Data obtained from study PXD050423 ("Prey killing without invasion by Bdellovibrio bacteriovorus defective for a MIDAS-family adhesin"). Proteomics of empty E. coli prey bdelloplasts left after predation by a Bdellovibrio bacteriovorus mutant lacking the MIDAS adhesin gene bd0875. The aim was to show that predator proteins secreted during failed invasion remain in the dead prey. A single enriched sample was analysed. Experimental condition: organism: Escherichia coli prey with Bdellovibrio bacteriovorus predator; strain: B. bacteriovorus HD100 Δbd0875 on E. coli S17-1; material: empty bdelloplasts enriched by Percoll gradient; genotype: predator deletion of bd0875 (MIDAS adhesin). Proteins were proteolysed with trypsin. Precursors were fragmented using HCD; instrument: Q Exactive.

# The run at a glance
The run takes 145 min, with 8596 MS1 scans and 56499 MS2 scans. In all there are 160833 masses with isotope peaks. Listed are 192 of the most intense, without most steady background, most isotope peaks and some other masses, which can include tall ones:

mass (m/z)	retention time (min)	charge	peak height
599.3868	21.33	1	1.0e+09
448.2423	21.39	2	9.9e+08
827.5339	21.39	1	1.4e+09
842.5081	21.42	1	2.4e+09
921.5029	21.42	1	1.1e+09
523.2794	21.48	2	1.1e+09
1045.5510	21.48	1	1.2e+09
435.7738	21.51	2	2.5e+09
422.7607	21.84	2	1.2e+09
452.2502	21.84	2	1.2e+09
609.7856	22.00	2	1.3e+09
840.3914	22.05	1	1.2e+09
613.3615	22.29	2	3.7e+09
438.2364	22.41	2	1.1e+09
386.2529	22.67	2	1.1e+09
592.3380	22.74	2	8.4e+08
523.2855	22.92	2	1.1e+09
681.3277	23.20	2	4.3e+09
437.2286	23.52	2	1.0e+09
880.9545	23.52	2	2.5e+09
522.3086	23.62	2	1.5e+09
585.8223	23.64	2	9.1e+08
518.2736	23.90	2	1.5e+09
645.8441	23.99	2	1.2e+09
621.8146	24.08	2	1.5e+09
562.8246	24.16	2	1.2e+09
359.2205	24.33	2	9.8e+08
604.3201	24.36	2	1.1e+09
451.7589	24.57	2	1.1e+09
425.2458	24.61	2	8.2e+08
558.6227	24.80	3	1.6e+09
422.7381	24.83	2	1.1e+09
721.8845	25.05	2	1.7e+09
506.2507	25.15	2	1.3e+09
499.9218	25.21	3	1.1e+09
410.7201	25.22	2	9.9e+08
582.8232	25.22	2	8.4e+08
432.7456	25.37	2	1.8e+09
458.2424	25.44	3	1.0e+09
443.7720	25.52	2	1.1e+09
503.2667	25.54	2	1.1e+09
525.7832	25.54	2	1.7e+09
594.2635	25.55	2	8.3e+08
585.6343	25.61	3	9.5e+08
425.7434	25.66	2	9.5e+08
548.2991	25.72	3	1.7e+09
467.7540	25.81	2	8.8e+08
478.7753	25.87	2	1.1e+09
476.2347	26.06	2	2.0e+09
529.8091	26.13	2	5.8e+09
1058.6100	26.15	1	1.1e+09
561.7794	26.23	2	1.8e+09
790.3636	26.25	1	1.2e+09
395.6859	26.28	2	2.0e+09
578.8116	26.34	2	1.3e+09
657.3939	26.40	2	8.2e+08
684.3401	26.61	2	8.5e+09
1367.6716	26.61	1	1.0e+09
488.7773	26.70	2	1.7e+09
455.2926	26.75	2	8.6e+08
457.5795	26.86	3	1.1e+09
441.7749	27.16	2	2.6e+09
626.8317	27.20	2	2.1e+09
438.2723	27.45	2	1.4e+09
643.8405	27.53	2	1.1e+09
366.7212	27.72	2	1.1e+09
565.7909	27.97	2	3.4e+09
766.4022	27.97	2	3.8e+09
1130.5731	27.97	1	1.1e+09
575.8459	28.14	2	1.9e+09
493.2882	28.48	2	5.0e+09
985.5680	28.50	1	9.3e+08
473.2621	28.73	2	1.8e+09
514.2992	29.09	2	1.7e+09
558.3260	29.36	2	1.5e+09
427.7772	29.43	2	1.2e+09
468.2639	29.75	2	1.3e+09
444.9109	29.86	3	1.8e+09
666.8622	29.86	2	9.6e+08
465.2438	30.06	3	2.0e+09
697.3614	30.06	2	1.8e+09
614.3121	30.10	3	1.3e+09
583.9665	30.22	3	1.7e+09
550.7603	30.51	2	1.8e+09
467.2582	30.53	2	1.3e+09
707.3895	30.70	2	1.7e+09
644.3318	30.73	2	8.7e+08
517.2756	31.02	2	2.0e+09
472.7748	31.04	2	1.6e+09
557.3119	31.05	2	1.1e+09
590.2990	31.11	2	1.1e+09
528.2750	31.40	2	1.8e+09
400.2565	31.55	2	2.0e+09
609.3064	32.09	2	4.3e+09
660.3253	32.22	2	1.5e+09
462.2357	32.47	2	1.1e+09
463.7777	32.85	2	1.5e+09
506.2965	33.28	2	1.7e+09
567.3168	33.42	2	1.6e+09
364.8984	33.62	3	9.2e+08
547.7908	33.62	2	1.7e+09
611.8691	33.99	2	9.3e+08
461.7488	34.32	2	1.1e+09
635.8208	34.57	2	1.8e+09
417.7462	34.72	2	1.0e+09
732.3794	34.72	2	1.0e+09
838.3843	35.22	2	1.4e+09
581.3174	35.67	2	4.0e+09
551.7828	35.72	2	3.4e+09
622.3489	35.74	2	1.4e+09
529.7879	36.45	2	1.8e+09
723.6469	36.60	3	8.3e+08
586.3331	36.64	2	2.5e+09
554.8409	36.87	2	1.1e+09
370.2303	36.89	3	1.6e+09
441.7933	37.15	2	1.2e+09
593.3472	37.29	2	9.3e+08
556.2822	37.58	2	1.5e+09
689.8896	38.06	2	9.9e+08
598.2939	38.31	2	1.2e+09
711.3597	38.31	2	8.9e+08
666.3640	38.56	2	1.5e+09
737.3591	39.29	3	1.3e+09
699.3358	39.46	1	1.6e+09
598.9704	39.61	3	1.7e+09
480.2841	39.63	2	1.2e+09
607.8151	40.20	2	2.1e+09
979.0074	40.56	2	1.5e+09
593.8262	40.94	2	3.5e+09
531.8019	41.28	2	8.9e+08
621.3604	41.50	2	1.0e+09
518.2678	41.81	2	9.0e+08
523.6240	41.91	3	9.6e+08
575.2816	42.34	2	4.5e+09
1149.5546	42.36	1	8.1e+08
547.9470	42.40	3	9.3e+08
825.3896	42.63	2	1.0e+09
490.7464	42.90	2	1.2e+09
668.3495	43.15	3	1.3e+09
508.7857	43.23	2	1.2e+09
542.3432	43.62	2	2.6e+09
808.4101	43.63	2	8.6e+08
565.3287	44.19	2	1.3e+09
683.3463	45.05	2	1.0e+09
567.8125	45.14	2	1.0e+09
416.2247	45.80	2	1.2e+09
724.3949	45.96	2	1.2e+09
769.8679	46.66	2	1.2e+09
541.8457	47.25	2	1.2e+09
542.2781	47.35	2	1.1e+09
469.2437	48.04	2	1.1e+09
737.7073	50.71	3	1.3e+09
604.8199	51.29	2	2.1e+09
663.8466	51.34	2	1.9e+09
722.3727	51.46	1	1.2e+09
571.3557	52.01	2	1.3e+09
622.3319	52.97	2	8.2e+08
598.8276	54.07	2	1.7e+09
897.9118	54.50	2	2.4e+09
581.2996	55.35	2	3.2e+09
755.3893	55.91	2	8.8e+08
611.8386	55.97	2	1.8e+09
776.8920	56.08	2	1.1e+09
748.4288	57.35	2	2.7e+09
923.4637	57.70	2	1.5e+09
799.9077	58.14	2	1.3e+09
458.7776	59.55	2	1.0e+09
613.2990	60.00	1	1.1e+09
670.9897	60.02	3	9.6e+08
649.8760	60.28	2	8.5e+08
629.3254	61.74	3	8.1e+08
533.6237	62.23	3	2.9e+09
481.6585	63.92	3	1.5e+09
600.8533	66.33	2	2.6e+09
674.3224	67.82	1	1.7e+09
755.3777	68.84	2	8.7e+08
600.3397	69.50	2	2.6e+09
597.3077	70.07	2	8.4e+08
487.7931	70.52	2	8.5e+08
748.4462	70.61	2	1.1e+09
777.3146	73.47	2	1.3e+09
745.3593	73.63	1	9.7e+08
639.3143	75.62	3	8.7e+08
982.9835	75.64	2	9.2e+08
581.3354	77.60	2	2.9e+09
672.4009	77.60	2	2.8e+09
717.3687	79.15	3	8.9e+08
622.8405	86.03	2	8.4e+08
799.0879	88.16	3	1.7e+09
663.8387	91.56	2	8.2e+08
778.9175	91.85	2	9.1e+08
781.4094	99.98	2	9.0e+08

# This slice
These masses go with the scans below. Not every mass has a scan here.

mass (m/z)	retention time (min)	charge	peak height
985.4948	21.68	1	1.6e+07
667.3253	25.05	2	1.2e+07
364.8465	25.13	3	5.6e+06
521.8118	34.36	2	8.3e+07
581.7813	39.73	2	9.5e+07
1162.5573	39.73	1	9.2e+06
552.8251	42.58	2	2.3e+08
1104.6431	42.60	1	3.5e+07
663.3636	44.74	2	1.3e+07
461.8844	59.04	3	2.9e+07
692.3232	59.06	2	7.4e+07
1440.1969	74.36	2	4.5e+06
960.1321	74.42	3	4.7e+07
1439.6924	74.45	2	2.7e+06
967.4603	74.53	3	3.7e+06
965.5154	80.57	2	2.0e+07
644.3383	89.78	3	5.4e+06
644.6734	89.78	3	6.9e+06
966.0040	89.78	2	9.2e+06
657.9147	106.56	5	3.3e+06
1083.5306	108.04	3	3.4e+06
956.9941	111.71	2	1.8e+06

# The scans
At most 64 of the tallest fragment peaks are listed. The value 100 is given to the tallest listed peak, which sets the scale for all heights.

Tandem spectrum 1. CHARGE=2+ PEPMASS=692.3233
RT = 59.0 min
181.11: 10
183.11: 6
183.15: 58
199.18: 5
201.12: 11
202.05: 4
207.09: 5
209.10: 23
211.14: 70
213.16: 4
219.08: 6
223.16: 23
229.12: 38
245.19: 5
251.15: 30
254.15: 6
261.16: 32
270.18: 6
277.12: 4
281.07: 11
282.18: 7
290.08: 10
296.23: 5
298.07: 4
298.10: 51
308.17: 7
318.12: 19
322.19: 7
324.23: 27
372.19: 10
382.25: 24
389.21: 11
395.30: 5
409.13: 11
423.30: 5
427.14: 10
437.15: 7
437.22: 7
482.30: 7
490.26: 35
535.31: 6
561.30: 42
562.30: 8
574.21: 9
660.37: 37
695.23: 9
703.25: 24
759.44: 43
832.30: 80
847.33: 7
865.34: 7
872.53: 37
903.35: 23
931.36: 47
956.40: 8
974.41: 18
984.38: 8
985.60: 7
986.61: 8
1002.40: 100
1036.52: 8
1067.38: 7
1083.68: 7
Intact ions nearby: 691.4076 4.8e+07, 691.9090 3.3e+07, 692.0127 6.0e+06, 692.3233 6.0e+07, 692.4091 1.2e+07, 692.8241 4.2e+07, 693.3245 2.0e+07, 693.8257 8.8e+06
Ions assigned: 245.19 y2; 298.10 b2; 308.17 VAH internal; 322.19 AHL internal; 382.25 y3; 409.13 b3-H2O; 427.14 b3; 437.15 C[Carbamidomethyl]EF internal; 437.22 EVAH internal; 574.21 b4; 703.25 b5; 832.30 b6; 931.36 b7; 974.41 a8; 984.38 b8-H2O; 1002.40 b8
Ranked matches:
1. HC[Carbamidomethyl]EFEEVAHLL (confidence 99%)

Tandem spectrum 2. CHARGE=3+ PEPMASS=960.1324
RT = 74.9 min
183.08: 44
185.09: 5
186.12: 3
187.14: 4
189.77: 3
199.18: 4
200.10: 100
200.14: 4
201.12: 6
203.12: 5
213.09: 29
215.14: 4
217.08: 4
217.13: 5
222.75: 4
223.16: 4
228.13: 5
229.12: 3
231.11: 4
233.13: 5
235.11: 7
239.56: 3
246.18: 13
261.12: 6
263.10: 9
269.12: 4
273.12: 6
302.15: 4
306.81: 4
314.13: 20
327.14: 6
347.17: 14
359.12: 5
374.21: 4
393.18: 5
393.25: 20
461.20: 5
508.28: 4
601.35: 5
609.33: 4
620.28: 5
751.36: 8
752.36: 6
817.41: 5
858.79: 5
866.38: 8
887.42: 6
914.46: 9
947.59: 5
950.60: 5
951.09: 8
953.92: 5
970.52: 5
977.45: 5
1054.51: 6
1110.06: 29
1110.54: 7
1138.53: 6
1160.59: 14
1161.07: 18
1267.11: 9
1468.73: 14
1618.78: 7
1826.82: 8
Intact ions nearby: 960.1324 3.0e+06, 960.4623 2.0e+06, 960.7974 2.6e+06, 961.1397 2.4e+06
Ions assigned: 183.08 b2-NH3; 185.09 PD-CO internal; 200.10 b2; 200.14 NI-CO internal; 213.09 PD internal; 217.08 DT internal; 228.13 NI internal; 233.13 PY-CO internal; 235.11 DF-CO internal; 246.18 y2; 261.12 PY internal; 263.10 DF internal; 269.12 PGN internal; 314.13 PDT internal; 347.17 b3; 359.12 DNE internal; 374.21 PYI internal; 393.25 y3; 461.20 FPDT internal; 508.28 y4; 601.35 PYIAR internal; 751.36 y6; 752.36 y13-H2O(2+); 866.38 y7; 914.46 y16-H2O(2+); 1110.06 y19(2+); 1160.59 y20(2+); 1618.78 y14
Ranked matches:
1. AQFPDTPYIARPGNINAWDNEDFVK (confidence 90%)

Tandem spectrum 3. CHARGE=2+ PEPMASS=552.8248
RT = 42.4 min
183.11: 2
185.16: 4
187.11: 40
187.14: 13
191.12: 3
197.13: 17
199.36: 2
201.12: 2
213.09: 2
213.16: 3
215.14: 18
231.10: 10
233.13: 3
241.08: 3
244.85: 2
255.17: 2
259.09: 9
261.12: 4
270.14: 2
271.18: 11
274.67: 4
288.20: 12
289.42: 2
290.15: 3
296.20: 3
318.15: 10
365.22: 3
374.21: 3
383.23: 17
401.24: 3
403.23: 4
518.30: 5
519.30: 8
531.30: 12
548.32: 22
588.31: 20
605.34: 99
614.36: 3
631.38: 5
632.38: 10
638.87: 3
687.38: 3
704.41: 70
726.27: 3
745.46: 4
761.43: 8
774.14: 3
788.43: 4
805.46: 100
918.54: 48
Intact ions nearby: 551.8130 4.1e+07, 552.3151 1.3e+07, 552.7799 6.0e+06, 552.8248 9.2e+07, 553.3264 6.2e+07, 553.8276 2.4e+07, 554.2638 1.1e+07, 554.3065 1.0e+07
Ions assigned: 183.11 TV-H2O internal; 185.16 VI-CO internal; 187.11 b2; 187.14 IT-CO internal; 197.13 IT-H2O internal; 201.12 TV internal; 213.16 VI internal; 215.14 IT internal; 233.13 PY-CO internal; 261.12 PY internal; 271.18 y2-NH3; 288.20 y2; 318.15 GPY internal; 383.23 b4-H2O; 401.24 b4; 403.23 y7(2+); 531.30 y4-NH3; 548.32 y4; 588.31 y5-NH3; 605.34 y5; 687.38 y6-NH3; 704.41 y6; 788.43 y7-NH3; 805.46 y7; 918.54 y8
Ranked matches:
1. SVITVGPYLR (confidence 99%)

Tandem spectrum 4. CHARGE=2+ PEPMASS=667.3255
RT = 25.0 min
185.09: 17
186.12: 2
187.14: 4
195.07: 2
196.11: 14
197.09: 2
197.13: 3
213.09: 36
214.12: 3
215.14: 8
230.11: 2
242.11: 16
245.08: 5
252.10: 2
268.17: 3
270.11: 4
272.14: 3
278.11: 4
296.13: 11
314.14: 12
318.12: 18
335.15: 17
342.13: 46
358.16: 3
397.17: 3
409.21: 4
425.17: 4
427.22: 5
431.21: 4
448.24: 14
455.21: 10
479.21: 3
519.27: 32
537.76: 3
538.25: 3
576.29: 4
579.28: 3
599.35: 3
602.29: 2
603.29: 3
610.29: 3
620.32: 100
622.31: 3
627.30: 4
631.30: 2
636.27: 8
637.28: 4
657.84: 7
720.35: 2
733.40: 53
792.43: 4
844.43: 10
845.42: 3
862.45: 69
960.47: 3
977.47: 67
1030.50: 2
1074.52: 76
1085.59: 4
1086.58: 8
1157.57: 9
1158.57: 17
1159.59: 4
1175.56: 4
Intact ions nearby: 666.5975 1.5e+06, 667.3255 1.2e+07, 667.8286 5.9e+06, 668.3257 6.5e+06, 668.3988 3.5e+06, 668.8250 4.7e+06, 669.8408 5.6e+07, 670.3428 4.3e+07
Ions assigned: 185.09 PD-CO internal; 187.14 IT-CO internal; 197.13 IT-H2O internal; 213.09 PD internal; 215.14 IT internal; 242.11 b3-H2O; 245.08 DE internal; 296.13 TPD-H2O internal; 314.14 TPD internal; 318.12 y2-NH3; 335.15 y2; 342.13 PDE internal; 358.16 DEI internal; 431.21 y3-NH3; 448.24 y3; 455.21 PDEI internal; 519.27 y4; 537.76 y9(2+); 579.28 y10-H2O(2+); 603.29 y5-NH3; 620.32 y5; 627.30 PDEITA internal; 733.40 y6; 844.43 y7-H2O; 845.42 y7-NH3; 862.45 y7; 977.47 y8; 1074.52 y9; 1157.57 y10-H2O; 1175.56 y10
Ranked matches:
1. GTTPDEITAIC[Carbamidomethyl]R (confidence 99%)

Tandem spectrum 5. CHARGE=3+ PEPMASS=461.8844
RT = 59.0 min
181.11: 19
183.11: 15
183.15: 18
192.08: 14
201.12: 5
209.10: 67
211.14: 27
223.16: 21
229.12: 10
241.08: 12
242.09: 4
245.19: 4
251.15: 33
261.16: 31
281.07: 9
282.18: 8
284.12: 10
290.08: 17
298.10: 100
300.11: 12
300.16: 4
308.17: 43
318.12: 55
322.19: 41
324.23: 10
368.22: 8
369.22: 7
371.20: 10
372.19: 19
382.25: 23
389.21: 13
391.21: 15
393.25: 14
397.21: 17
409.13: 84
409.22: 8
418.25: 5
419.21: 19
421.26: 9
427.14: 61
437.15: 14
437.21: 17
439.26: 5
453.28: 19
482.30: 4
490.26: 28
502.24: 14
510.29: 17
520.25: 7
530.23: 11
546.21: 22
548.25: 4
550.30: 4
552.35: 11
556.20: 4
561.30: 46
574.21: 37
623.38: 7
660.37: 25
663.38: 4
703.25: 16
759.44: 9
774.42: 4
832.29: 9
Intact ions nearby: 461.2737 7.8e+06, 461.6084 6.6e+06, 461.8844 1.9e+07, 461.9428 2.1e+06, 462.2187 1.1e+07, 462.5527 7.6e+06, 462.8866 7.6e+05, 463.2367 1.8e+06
Same neutral mass as scan 1, in a different charge state and at about the same time. The peaks in common include scan 1's b2, b3, b4, b5, b6, y2 and y3.
Ions assigned: 245.19 y2; 298.10 b2; 300.16 EVA internal; 308.17 VAH internal; 322.19 AHL internal; 382.25 y3; 409.13 b3-H2O; 421.26 VAHL internal; 427.14 b3; 437.15 C[Carbamidomethyl]EF internal; 437.21 EVAH internal; 453.28 y4; 546.21 a4; 552.35 y5; 556.20 b4-H2O; 574.21 b4; 663.38 y6-H2O; 703.25 b5; 832.29 b6
Ranked matches:
1. HC[Carbamidomethyl]EFEEVAHLL (confidence 99%)

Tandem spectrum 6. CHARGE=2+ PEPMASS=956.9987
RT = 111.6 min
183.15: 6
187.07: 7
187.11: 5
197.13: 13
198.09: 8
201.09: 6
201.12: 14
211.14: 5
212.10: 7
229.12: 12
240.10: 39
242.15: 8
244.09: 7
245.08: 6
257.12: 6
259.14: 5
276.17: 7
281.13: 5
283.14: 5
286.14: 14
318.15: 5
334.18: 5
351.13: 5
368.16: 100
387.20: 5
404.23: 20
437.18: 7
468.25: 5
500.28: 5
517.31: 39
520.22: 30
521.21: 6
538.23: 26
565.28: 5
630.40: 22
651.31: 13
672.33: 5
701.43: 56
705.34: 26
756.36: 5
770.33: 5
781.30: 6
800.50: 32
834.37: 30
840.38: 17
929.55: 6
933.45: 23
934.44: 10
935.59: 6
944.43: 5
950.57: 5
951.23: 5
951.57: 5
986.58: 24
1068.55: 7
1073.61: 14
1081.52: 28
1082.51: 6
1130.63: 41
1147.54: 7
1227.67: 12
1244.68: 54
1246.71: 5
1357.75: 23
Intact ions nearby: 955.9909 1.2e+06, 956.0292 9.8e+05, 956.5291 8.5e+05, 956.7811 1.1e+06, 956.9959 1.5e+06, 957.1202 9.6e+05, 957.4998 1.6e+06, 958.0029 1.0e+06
Ions assigned: 212.10 a2; 240.10 b2; 242.15 LQ internal; 257.12 QQ internal; 259.14 y2-NH3; 276.17 y2; 351.13 b3-NH3; 368.16 b3; 387.20 y3-NH3; 404.23 y3; 437.18 b4-H2O; 500.28 y4-NH3; 517.31 y4; 538.23 b5-H2O; 630.40 y5; 651.31 b6-H2O; 701.43 y6; 800.50 y7; 840.38 b8; 986.58 y8; 1073.61 y9; 1130.63 y10; 1227.67 y11-NH3; 1244.68 y11; 1357.75 y12
Ranked matches:
1. [Gln->pyro-Glu]-QQQSTLNGSWVALLQTR (confidence 99%)

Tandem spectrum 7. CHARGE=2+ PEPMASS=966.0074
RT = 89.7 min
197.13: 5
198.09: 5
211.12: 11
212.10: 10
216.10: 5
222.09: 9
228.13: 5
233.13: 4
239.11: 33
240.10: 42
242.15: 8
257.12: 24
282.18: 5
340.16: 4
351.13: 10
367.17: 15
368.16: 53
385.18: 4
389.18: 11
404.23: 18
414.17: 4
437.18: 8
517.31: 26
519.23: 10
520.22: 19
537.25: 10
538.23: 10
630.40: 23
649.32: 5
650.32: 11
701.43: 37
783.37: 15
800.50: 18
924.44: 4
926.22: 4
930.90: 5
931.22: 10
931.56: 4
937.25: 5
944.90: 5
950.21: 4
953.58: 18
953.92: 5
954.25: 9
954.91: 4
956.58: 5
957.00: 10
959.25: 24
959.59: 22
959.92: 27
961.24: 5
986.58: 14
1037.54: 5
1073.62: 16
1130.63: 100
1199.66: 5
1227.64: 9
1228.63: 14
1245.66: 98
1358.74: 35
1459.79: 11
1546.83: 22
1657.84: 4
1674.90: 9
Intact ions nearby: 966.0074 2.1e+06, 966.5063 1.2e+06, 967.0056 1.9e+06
Against scan 6, this peptide measures about 18.02 Da heavier. The peaks in common include scan 6's y3, y4, y5, y6, y7, y8, y9 and y10.
Ions assigned: 198.09 QS-H2O internal; 216.10 QS internal; 239.11 b2-H2O; 240.10 b2-NH3; 242.15 LQ internal; 257.12 b2; 367.17 b3-H2O; 368.16 b3-NH3; 385.18 b3; 404.23 y3; 517.31 y4; 630.40 y5; 701.43 y6; 783.37 b7-H2O; 800.50 y7; 957.00 prec-H2O(2+); 986.58 y8; 1073.62 y9; 1130.63 y10; 1227.64 y11-H2O; 1228.63 y11-NH3; 1245.66 y11; 1358.74 y12; 1459.79 y13; 1546.83 y14; 1657.84 y15-NH3; 1674.90 y15
Ranked matches:
1. QQQSTLN[Deamidated]GSWVALLQTR (confidence 99%)

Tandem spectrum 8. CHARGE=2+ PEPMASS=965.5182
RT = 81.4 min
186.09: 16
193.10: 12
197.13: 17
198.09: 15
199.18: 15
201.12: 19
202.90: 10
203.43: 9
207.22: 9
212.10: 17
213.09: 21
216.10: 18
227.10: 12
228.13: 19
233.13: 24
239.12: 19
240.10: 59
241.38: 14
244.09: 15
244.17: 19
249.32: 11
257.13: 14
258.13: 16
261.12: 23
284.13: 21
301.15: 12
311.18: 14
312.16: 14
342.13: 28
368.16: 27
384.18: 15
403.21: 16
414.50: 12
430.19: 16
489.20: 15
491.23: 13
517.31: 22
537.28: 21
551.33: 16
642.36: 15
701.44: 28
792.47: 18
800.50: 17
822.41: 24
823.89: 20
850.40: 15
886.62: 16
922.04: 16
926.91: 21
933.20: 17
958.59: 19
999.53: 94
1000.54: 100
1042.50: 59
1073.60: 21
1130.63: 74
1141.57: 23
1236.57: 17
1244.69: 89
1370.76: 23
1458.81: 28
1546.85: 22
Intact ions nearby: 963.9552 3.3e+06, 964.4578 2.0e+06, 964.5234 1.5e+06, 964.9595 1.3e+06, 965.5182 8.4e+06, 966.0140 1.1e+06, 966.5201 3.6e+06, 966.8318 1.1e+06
Relative to scan 7, this peptide measures about 0.98 Da lighter. Shared peaks include that scan's b2, y4, y6, y7, y9 and y10. Shifted by that mass: scan 7's y11 to 1244.69, y13 to 1458.81.
Ions assigned: 239.12 b2-H2O; 240.10 b2-NH3; 257.13 b2; 368.16 b3-NH3; 517.31 y4; 701.44 y6; 800.50 y7; 1073.60 y9; 1130.63 y10; 1244.69 y11; 1458.81 y13
Ranked matches:
1. QQQSTLNGSWVALLQTR (confidence 90%)

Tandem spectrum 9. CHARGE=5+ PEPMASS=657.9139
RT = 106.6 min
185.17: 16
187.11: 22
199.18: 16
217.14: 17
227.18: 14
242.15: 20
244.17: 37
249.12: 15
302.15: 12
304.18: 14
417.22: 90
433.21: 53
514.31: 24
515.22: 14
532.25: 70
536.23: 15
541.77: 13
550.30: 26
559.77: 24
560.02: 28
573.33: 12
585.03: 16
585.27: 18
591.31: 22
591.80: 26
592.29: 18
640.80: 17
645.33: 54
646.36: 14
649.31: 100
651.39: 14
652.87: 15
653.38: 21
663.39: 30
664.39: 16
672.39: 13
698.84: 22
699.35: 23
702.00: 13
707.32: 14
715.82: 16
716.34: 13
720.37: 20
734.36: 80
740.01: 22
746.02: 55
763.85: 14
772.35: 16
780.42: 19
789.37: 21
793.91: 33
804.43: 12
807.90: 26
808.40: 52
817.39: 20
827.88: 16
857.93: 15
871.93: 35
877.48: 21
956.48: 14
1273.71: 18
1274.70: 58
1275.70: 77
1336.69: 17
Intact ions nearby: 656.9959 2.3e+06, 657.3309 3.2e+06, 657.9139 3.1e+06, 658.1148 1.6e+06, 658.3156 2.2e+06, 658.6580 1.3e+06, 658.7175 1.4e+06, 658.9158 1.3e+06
Ions assigned: 199.18 II-CO internal; 227.18 II internal; 242.15 QI internal; 304.18 b2; 417.22 y4; 433.21 b10(3+); 514.31 b4; 515.22 y5-NH3; 532.25 y5; 536.23 y9-NH3(2+); 591.80 b9(2+); 640.80 b10-NH3(2+); 645.33 y6; 649.31 b10(2+); 698.84 b11(2+); 699.35 b11(2+) M+1; 715.82 y12(2+); 734.36 b12(2+); 763.85 y13-NH3(2+); 772.35 y13(2+); 780.42 b6; 807.90 b13(2+); 808.40 y7; 827.88 y14-NH3(2+); 871.93 b14(2+)
Ranked matches:
1. RFPLHEMRDDVAFQIINDELYLDGNAR, carrying a calcium ion in place of two protons (+37.947 Da) at an undetermined site (confidence 90%)

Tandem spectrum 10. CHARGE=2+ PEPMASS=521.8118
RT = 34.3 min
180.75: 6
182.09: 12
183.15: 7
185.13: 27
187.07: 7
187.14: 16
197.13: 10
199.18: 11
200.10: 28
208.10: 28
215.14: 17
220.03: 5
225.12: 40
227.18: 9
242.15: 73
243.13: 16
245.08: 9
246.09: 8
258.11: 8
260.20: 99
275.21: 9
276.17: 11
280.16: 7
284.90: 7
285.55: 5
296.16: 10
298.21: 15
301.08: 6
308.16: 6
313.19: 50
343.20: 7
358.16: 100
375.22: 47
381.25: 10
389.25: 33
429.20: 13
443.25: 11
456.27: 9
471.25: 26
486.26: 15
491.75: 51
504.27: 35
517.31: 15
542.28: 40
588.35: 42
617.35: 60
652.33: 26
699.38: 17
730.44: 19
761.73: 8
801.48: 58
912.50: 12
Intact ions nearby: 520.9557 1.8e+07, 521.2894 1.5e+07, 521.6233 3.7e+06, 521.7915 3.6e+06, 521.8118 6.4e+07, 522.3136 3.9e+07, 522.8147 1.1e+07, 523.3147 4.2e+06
Ions assigned: 185.13 AI internal; 199.18 II-CO internal; 200.10 QA internal; 215.14 IE-CO internal; 225.12 b2-NH3; 227.18 II internal; 242.15 b2; 243.13 IE internal; 245.08 ED internal; 260.20 y2; 296.16 b3-NH3; 298.21 AII internal; 313.19 b3; 358.16 IED internal; 375.22 y3; 456.27 y8-H2O(2+); 471.25 IIED internal; 486.26 y4-H2O; 504.27 y4; 617.35 y5; 730.44 y6; 801.48 y7; 912.50 y8-NH3
Ranked matches:
1. IQAIIEDIK (confidence 99%)

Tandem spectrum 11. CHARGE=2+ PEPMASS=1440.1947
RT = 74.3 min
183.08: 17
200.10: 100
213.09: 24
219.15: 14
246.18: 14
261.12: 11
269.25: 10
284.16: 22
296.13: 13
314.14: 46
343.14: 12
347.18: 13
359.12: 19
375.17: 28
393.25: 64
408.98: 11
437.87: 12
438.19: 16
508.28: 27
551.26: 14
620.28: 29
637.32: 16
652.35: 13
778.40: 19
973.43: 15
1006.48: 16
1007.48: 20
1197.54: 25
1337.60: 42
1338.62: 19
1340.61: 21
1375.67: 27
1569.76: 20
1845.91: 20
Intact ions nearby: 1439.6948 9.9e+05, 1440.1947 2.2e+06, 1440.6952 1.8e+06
Ions assigned: 183.08 b2-NH3; 200.10 b2; 246.18 y2; 296.13 PDT-H2O internal; 314.14 PDT internal; 347.18 b3; 359.12 DNE internal; 393.25 y3; 508.28 y4; 637.32 y5; 1845.91 y16
Ranked matches:
1. AQFPDTPYIARPGNINAWDNEDFVK isolated at M+1 (confidence 85%)
2. AQFPDTPYIARPGNINAWDN[Deamidated]EDFVK (confidence 5%)

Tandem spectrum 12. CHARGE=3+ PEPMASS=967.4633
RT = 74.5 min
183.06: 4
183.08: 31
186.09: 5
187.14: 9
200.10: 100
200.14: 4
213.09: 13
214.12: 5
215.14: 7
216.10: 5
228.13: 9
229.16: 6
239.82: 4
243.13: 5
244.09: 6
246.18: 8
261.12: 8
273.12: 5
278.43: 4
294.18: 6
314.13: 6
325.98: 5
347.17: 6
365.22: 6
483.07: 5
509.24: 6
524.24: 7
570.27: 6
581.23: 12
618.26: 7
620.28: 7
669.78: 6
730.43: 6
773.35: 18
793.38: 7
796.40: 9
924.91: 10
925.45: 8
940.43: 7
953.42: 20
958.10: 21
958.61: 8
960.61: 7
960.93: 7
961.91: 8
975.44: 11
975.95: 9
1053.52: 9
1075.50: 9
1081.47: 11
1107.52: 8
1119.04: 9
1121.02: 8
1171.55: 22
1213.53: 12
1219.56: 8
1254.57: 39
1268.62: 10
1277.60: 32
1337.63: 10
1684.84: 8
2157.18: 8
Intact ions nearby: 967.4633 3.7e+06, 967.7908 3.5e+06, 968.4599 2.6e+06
Ions assigned: 183.08 b2-NH3; 186.09 NA internal; 200.10 b2; 200.14 NI-CO internal; 213.09 PD internal; 228.13 NI internal; 229.16 y2-NH3; 246.18 y2; 261.12 PY internal; 314.13 PDT internal; 347.17 b3; 773.35 y6; 1171.55 y20(2+); 1254.57 b22(2+); 1277.60 y22(2+)
Ranked matches:
1. AQFPDTPYIARPGNINAWDNEDFVK and a sodium ion in place of a proton (+21.982 Da), position not fixed by the fragments (confidence 40%)

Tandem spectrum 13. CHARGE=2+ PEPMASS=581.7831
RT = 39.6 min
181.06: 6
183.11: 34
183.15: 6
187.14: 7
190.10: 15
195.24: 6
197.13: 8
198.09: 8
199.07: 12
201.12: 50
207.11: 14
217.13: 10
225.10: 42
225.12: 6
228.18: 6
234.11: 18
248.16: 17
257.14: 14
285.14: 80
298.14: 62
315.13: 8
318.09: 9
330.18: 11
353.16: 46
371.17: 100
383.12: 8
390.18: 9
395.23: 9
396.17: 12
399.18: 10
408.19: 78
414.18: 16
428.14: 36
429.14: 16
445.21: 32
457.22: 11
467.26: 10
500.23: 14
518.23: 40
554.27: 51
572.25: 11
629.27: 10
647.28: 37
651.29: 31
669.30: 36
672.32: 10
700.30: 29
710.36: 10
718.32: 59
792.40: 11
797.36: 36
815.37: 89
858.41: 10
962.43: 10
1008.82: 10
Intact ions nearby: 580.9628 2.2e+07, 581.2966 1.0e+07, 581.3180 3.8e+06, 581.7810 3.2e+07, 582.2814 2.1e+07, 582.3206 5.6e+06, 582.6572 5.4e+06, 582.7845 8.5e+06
Ions assigned: 183.11 b2-H2O; 201.12 b2; 225.10 HS internal; 234.11 y2; 257.14 FH-CO internal; 285.14 FH internal; 298.14 PAE internal; 330.18 b3-H2O; 353.16 y3-H2O; 371.17 y3; 396.17 EFH-H2O internal; 399.18 y7-H2O(2+); 408.19 y7(2+); 414.18 EFH internal; 445.21 FPAE internal; 500.23 y4-H2O; 518.23 y4; 629.27 y5-H2O; 647.28 y5; 669.30 PAEFHS internal; 700.30 y6-H2O; 718.32 y6; 792.40 b7; 797.36 y7-H2O; 815.37 y7; 962.43 y8
Ranked matches:
1. ISFPAEFHSQ (confidence 99%)

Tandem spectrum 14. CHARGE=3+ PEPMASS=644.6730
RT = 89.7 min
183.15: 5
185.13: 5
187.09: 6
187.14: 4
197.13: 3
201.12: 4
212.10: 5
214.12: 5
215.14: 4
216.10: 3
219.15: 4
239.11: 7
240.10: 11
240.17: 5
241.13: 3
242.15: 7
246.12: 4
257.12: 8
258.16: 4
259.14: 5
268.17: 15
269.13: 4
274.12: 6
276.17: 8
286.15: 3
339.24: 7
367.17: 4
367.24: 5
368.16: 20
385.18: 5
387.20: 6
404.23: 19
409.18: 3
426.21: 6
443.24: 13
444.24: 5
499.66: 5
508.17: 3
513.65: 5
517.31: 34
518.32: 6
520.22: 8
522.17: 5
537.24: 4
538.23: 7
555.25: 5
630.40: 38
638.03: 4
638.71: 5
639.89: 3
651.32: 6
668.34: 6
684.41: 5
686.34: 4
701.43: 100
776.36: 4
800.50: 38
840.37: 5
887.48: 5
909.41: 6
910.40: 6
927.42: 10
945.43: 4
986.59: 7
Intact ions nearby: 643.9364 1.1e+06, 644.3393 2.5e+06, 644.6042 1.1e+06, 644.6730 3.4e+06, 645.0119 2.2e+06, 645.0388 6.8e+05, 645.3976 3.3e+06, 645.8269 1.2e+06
Ions assigned: 185.13 AL internal; 187.14 TL-CO internal; 197.13 TL-H2O internal; 215.14 TL internal; 216.10 QS internal; 239.11 b2-H2O; 240.10 b2-NH3; 242.15 LQ internal; 246.12 SW-CO internal; 257.12 b2; 258.16 y2-H2O; 259.14 y2-NH3; 274.12 SW internal; 276.17 y2; 367.17 b3-H2O; 368.16 b3-NH3; 385.18 b3; 387.20 y3-NH3; 404.23 y3; 517.31 y4; 555.25 b5-H2O; 630.40 y5; 668.34 b6-H2O; 684.41 y6-NH3; 686.34 b6; 701.43 y6; 800.50 y7; 927.42 b9-H2O; 945.43 b9; 986.59 y8
Ranked matches:
1. QQQSTLN[Deamidated]GSWVALLQTR isolated at M+1 (confidence 90%)

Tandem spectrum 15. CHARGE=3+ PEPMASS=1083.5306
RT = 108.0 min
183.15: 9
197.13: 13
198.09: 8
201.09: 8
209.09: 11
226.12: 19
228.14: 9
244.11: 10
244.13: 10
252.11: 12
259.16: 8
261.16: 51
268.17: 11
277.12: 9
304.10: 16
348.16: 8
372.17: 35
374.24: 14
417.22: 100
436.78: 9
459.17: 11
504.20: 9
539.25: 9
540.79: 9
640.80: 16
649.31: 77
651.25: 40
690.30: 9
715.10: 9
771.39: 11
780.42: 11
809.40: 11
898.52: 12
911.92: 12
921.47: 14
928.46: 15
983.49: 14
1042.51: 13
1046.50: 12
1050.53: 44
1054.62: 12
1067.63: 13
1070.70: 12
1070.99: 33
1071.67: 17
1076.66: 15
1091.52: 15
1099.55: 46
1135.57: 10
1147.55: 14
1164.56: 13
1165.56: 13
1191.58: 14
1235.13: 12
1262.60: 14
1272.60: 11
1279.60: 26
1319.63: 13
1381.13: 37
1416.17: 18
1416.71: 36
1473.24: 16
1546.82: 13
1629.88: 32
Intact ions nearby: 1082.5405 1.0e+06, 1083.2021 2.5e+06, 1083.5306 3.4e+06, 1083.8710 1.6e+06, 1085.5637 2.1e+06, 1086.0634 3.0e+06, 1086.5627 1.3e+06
Compared with scan 9, the neutral mass is about 36.96 Da lighter. Recurring here: scan 9's b6, b10(2+) and y4.
Ions assigned: 417.22 y4; 640.80 y11(2+); 649.31 b10(2+); 780.42 b6; 809.40 y14-NH3(2+); 921.47 y8; 928.46 b15(2+); 1042.51 b17(2+); 1050.53 y9; 1091.52 y19(2+); 1147.55 y10-H2O; 1164.56 b19(2+); 1165.56 y10; 1279.60 b10-H2O; 1416.17 y24-NH3(2+); 1416.71 b23(2+)
Ranked matches:
1. RFPLHEMRDDVAFQIIN[Deamidated]DELYLDGNAR (confidence 70%)
2. RFPLHEMRDDVAFQIINDELYLDGNAR isolated at M+1 (confidence 5%)
3. RFPLHEMRDDVAFQ[Deamidated]IINDELYLDGNAR (confidence 5%)

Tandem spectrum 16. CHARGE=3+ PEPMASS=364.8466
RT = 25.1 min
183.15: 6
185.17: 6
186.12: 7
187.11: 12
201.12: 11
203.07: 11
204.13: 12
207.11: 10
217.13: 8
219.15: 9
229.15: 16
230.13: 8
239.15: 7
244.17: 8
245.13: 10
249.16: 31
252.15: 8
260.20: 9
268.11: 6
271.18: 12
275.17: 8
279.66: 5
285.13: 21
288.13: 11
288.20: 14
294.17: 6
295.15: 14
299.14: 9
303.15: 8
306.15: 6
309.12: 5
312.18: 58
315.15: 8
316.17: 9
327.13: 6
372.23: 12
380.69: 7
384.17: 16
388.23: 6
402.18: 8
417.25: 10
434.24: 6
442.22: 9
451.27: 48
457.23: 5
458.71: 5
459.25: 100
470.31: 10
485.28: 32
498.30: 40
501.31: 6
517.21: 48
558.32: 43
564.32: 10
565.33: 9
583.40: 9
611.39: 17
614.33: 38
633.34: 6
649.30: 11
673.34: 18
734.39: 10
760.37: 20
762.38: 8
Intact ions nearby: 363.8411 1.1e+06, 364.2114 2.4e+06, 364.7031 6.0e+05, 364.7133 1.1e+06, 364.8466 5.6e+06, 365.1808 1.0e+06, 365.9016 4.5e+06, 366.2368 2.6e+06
Ions assigned: 230.13 y3(2+); 279.66 y4(2+); 294.17 y2-H2O; 295.15 y2-NH3; 312.18 y2; 315.15 b3-H2O; 380.69 y6(2+); 402.18 b4-H2O; 442.22 y3-NH3; 459.25 y3; 517.21 b5-H2O; 558.32 y4; 673.34 y5; 760.37 y6
Ranked matches:
1. QGFSDVFHR (confidence 99%)

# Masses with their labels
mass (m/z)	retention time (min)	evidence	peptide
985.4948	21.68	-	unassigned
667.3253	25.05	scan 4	GTTPDEITAIC[Carbamidomethyl]R
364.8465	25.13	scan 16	QGFSDVFHR
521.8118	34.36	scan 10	IQAIIEDIK
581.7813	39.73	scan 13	ISFPAEFHSQ
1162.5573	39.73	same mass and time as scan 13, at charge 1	ISFPAEFHSQ
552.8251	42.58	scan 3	SVITVGPYLR
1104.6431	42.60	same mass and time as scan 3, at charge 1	SVITVGPYLR
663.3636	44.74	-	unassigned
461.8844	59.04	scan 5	HC[Carbamidomethyl]EFEEVAHLL
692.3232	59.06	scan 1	HC[Carbamidomethyl]EFEEVAHLL
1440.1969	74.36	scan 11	AQFPDTPYIARPGNINAWDNEDFVK isolated at M+1
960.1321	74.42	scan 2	AQFPDTPYIARPGNINAWDNEDFVK
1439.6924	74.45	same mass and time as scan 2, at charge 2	AQFPDTPYIARPGNINAWDNEDFVK
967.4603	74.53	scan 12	AQFPDTPYIARPGNINAWDNEDFVK with a sodium ion in place of a proton (+21.982 Da) (unlocalised) (only a guess)
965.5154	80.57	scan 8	QQQSTLNGSWVALLQTR
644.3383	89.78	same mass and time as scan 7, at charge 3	QQQSTLN[Deamidated]GSWVALLQTR
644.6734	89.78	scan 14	QQQSTLN[Deamidated]GSWVALLQTR isolated at M+1
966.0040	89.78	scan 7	QQQSTLN[Deamidated]GSWVALLQTR
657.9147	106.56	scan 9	RFPLHEMRDDVAFQIINDELYLDGNAR, carrying a calcium ion in place of two protons (+37.947 Da) at an undetermined site
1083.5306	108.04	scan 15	RFPLHEMRDDVAFQIIN[Deamidated]DELYLDGNAR (uncertain)
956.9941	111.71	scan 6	[Gln->pyro-Glu]-QQQSTLNGSWVALLQTR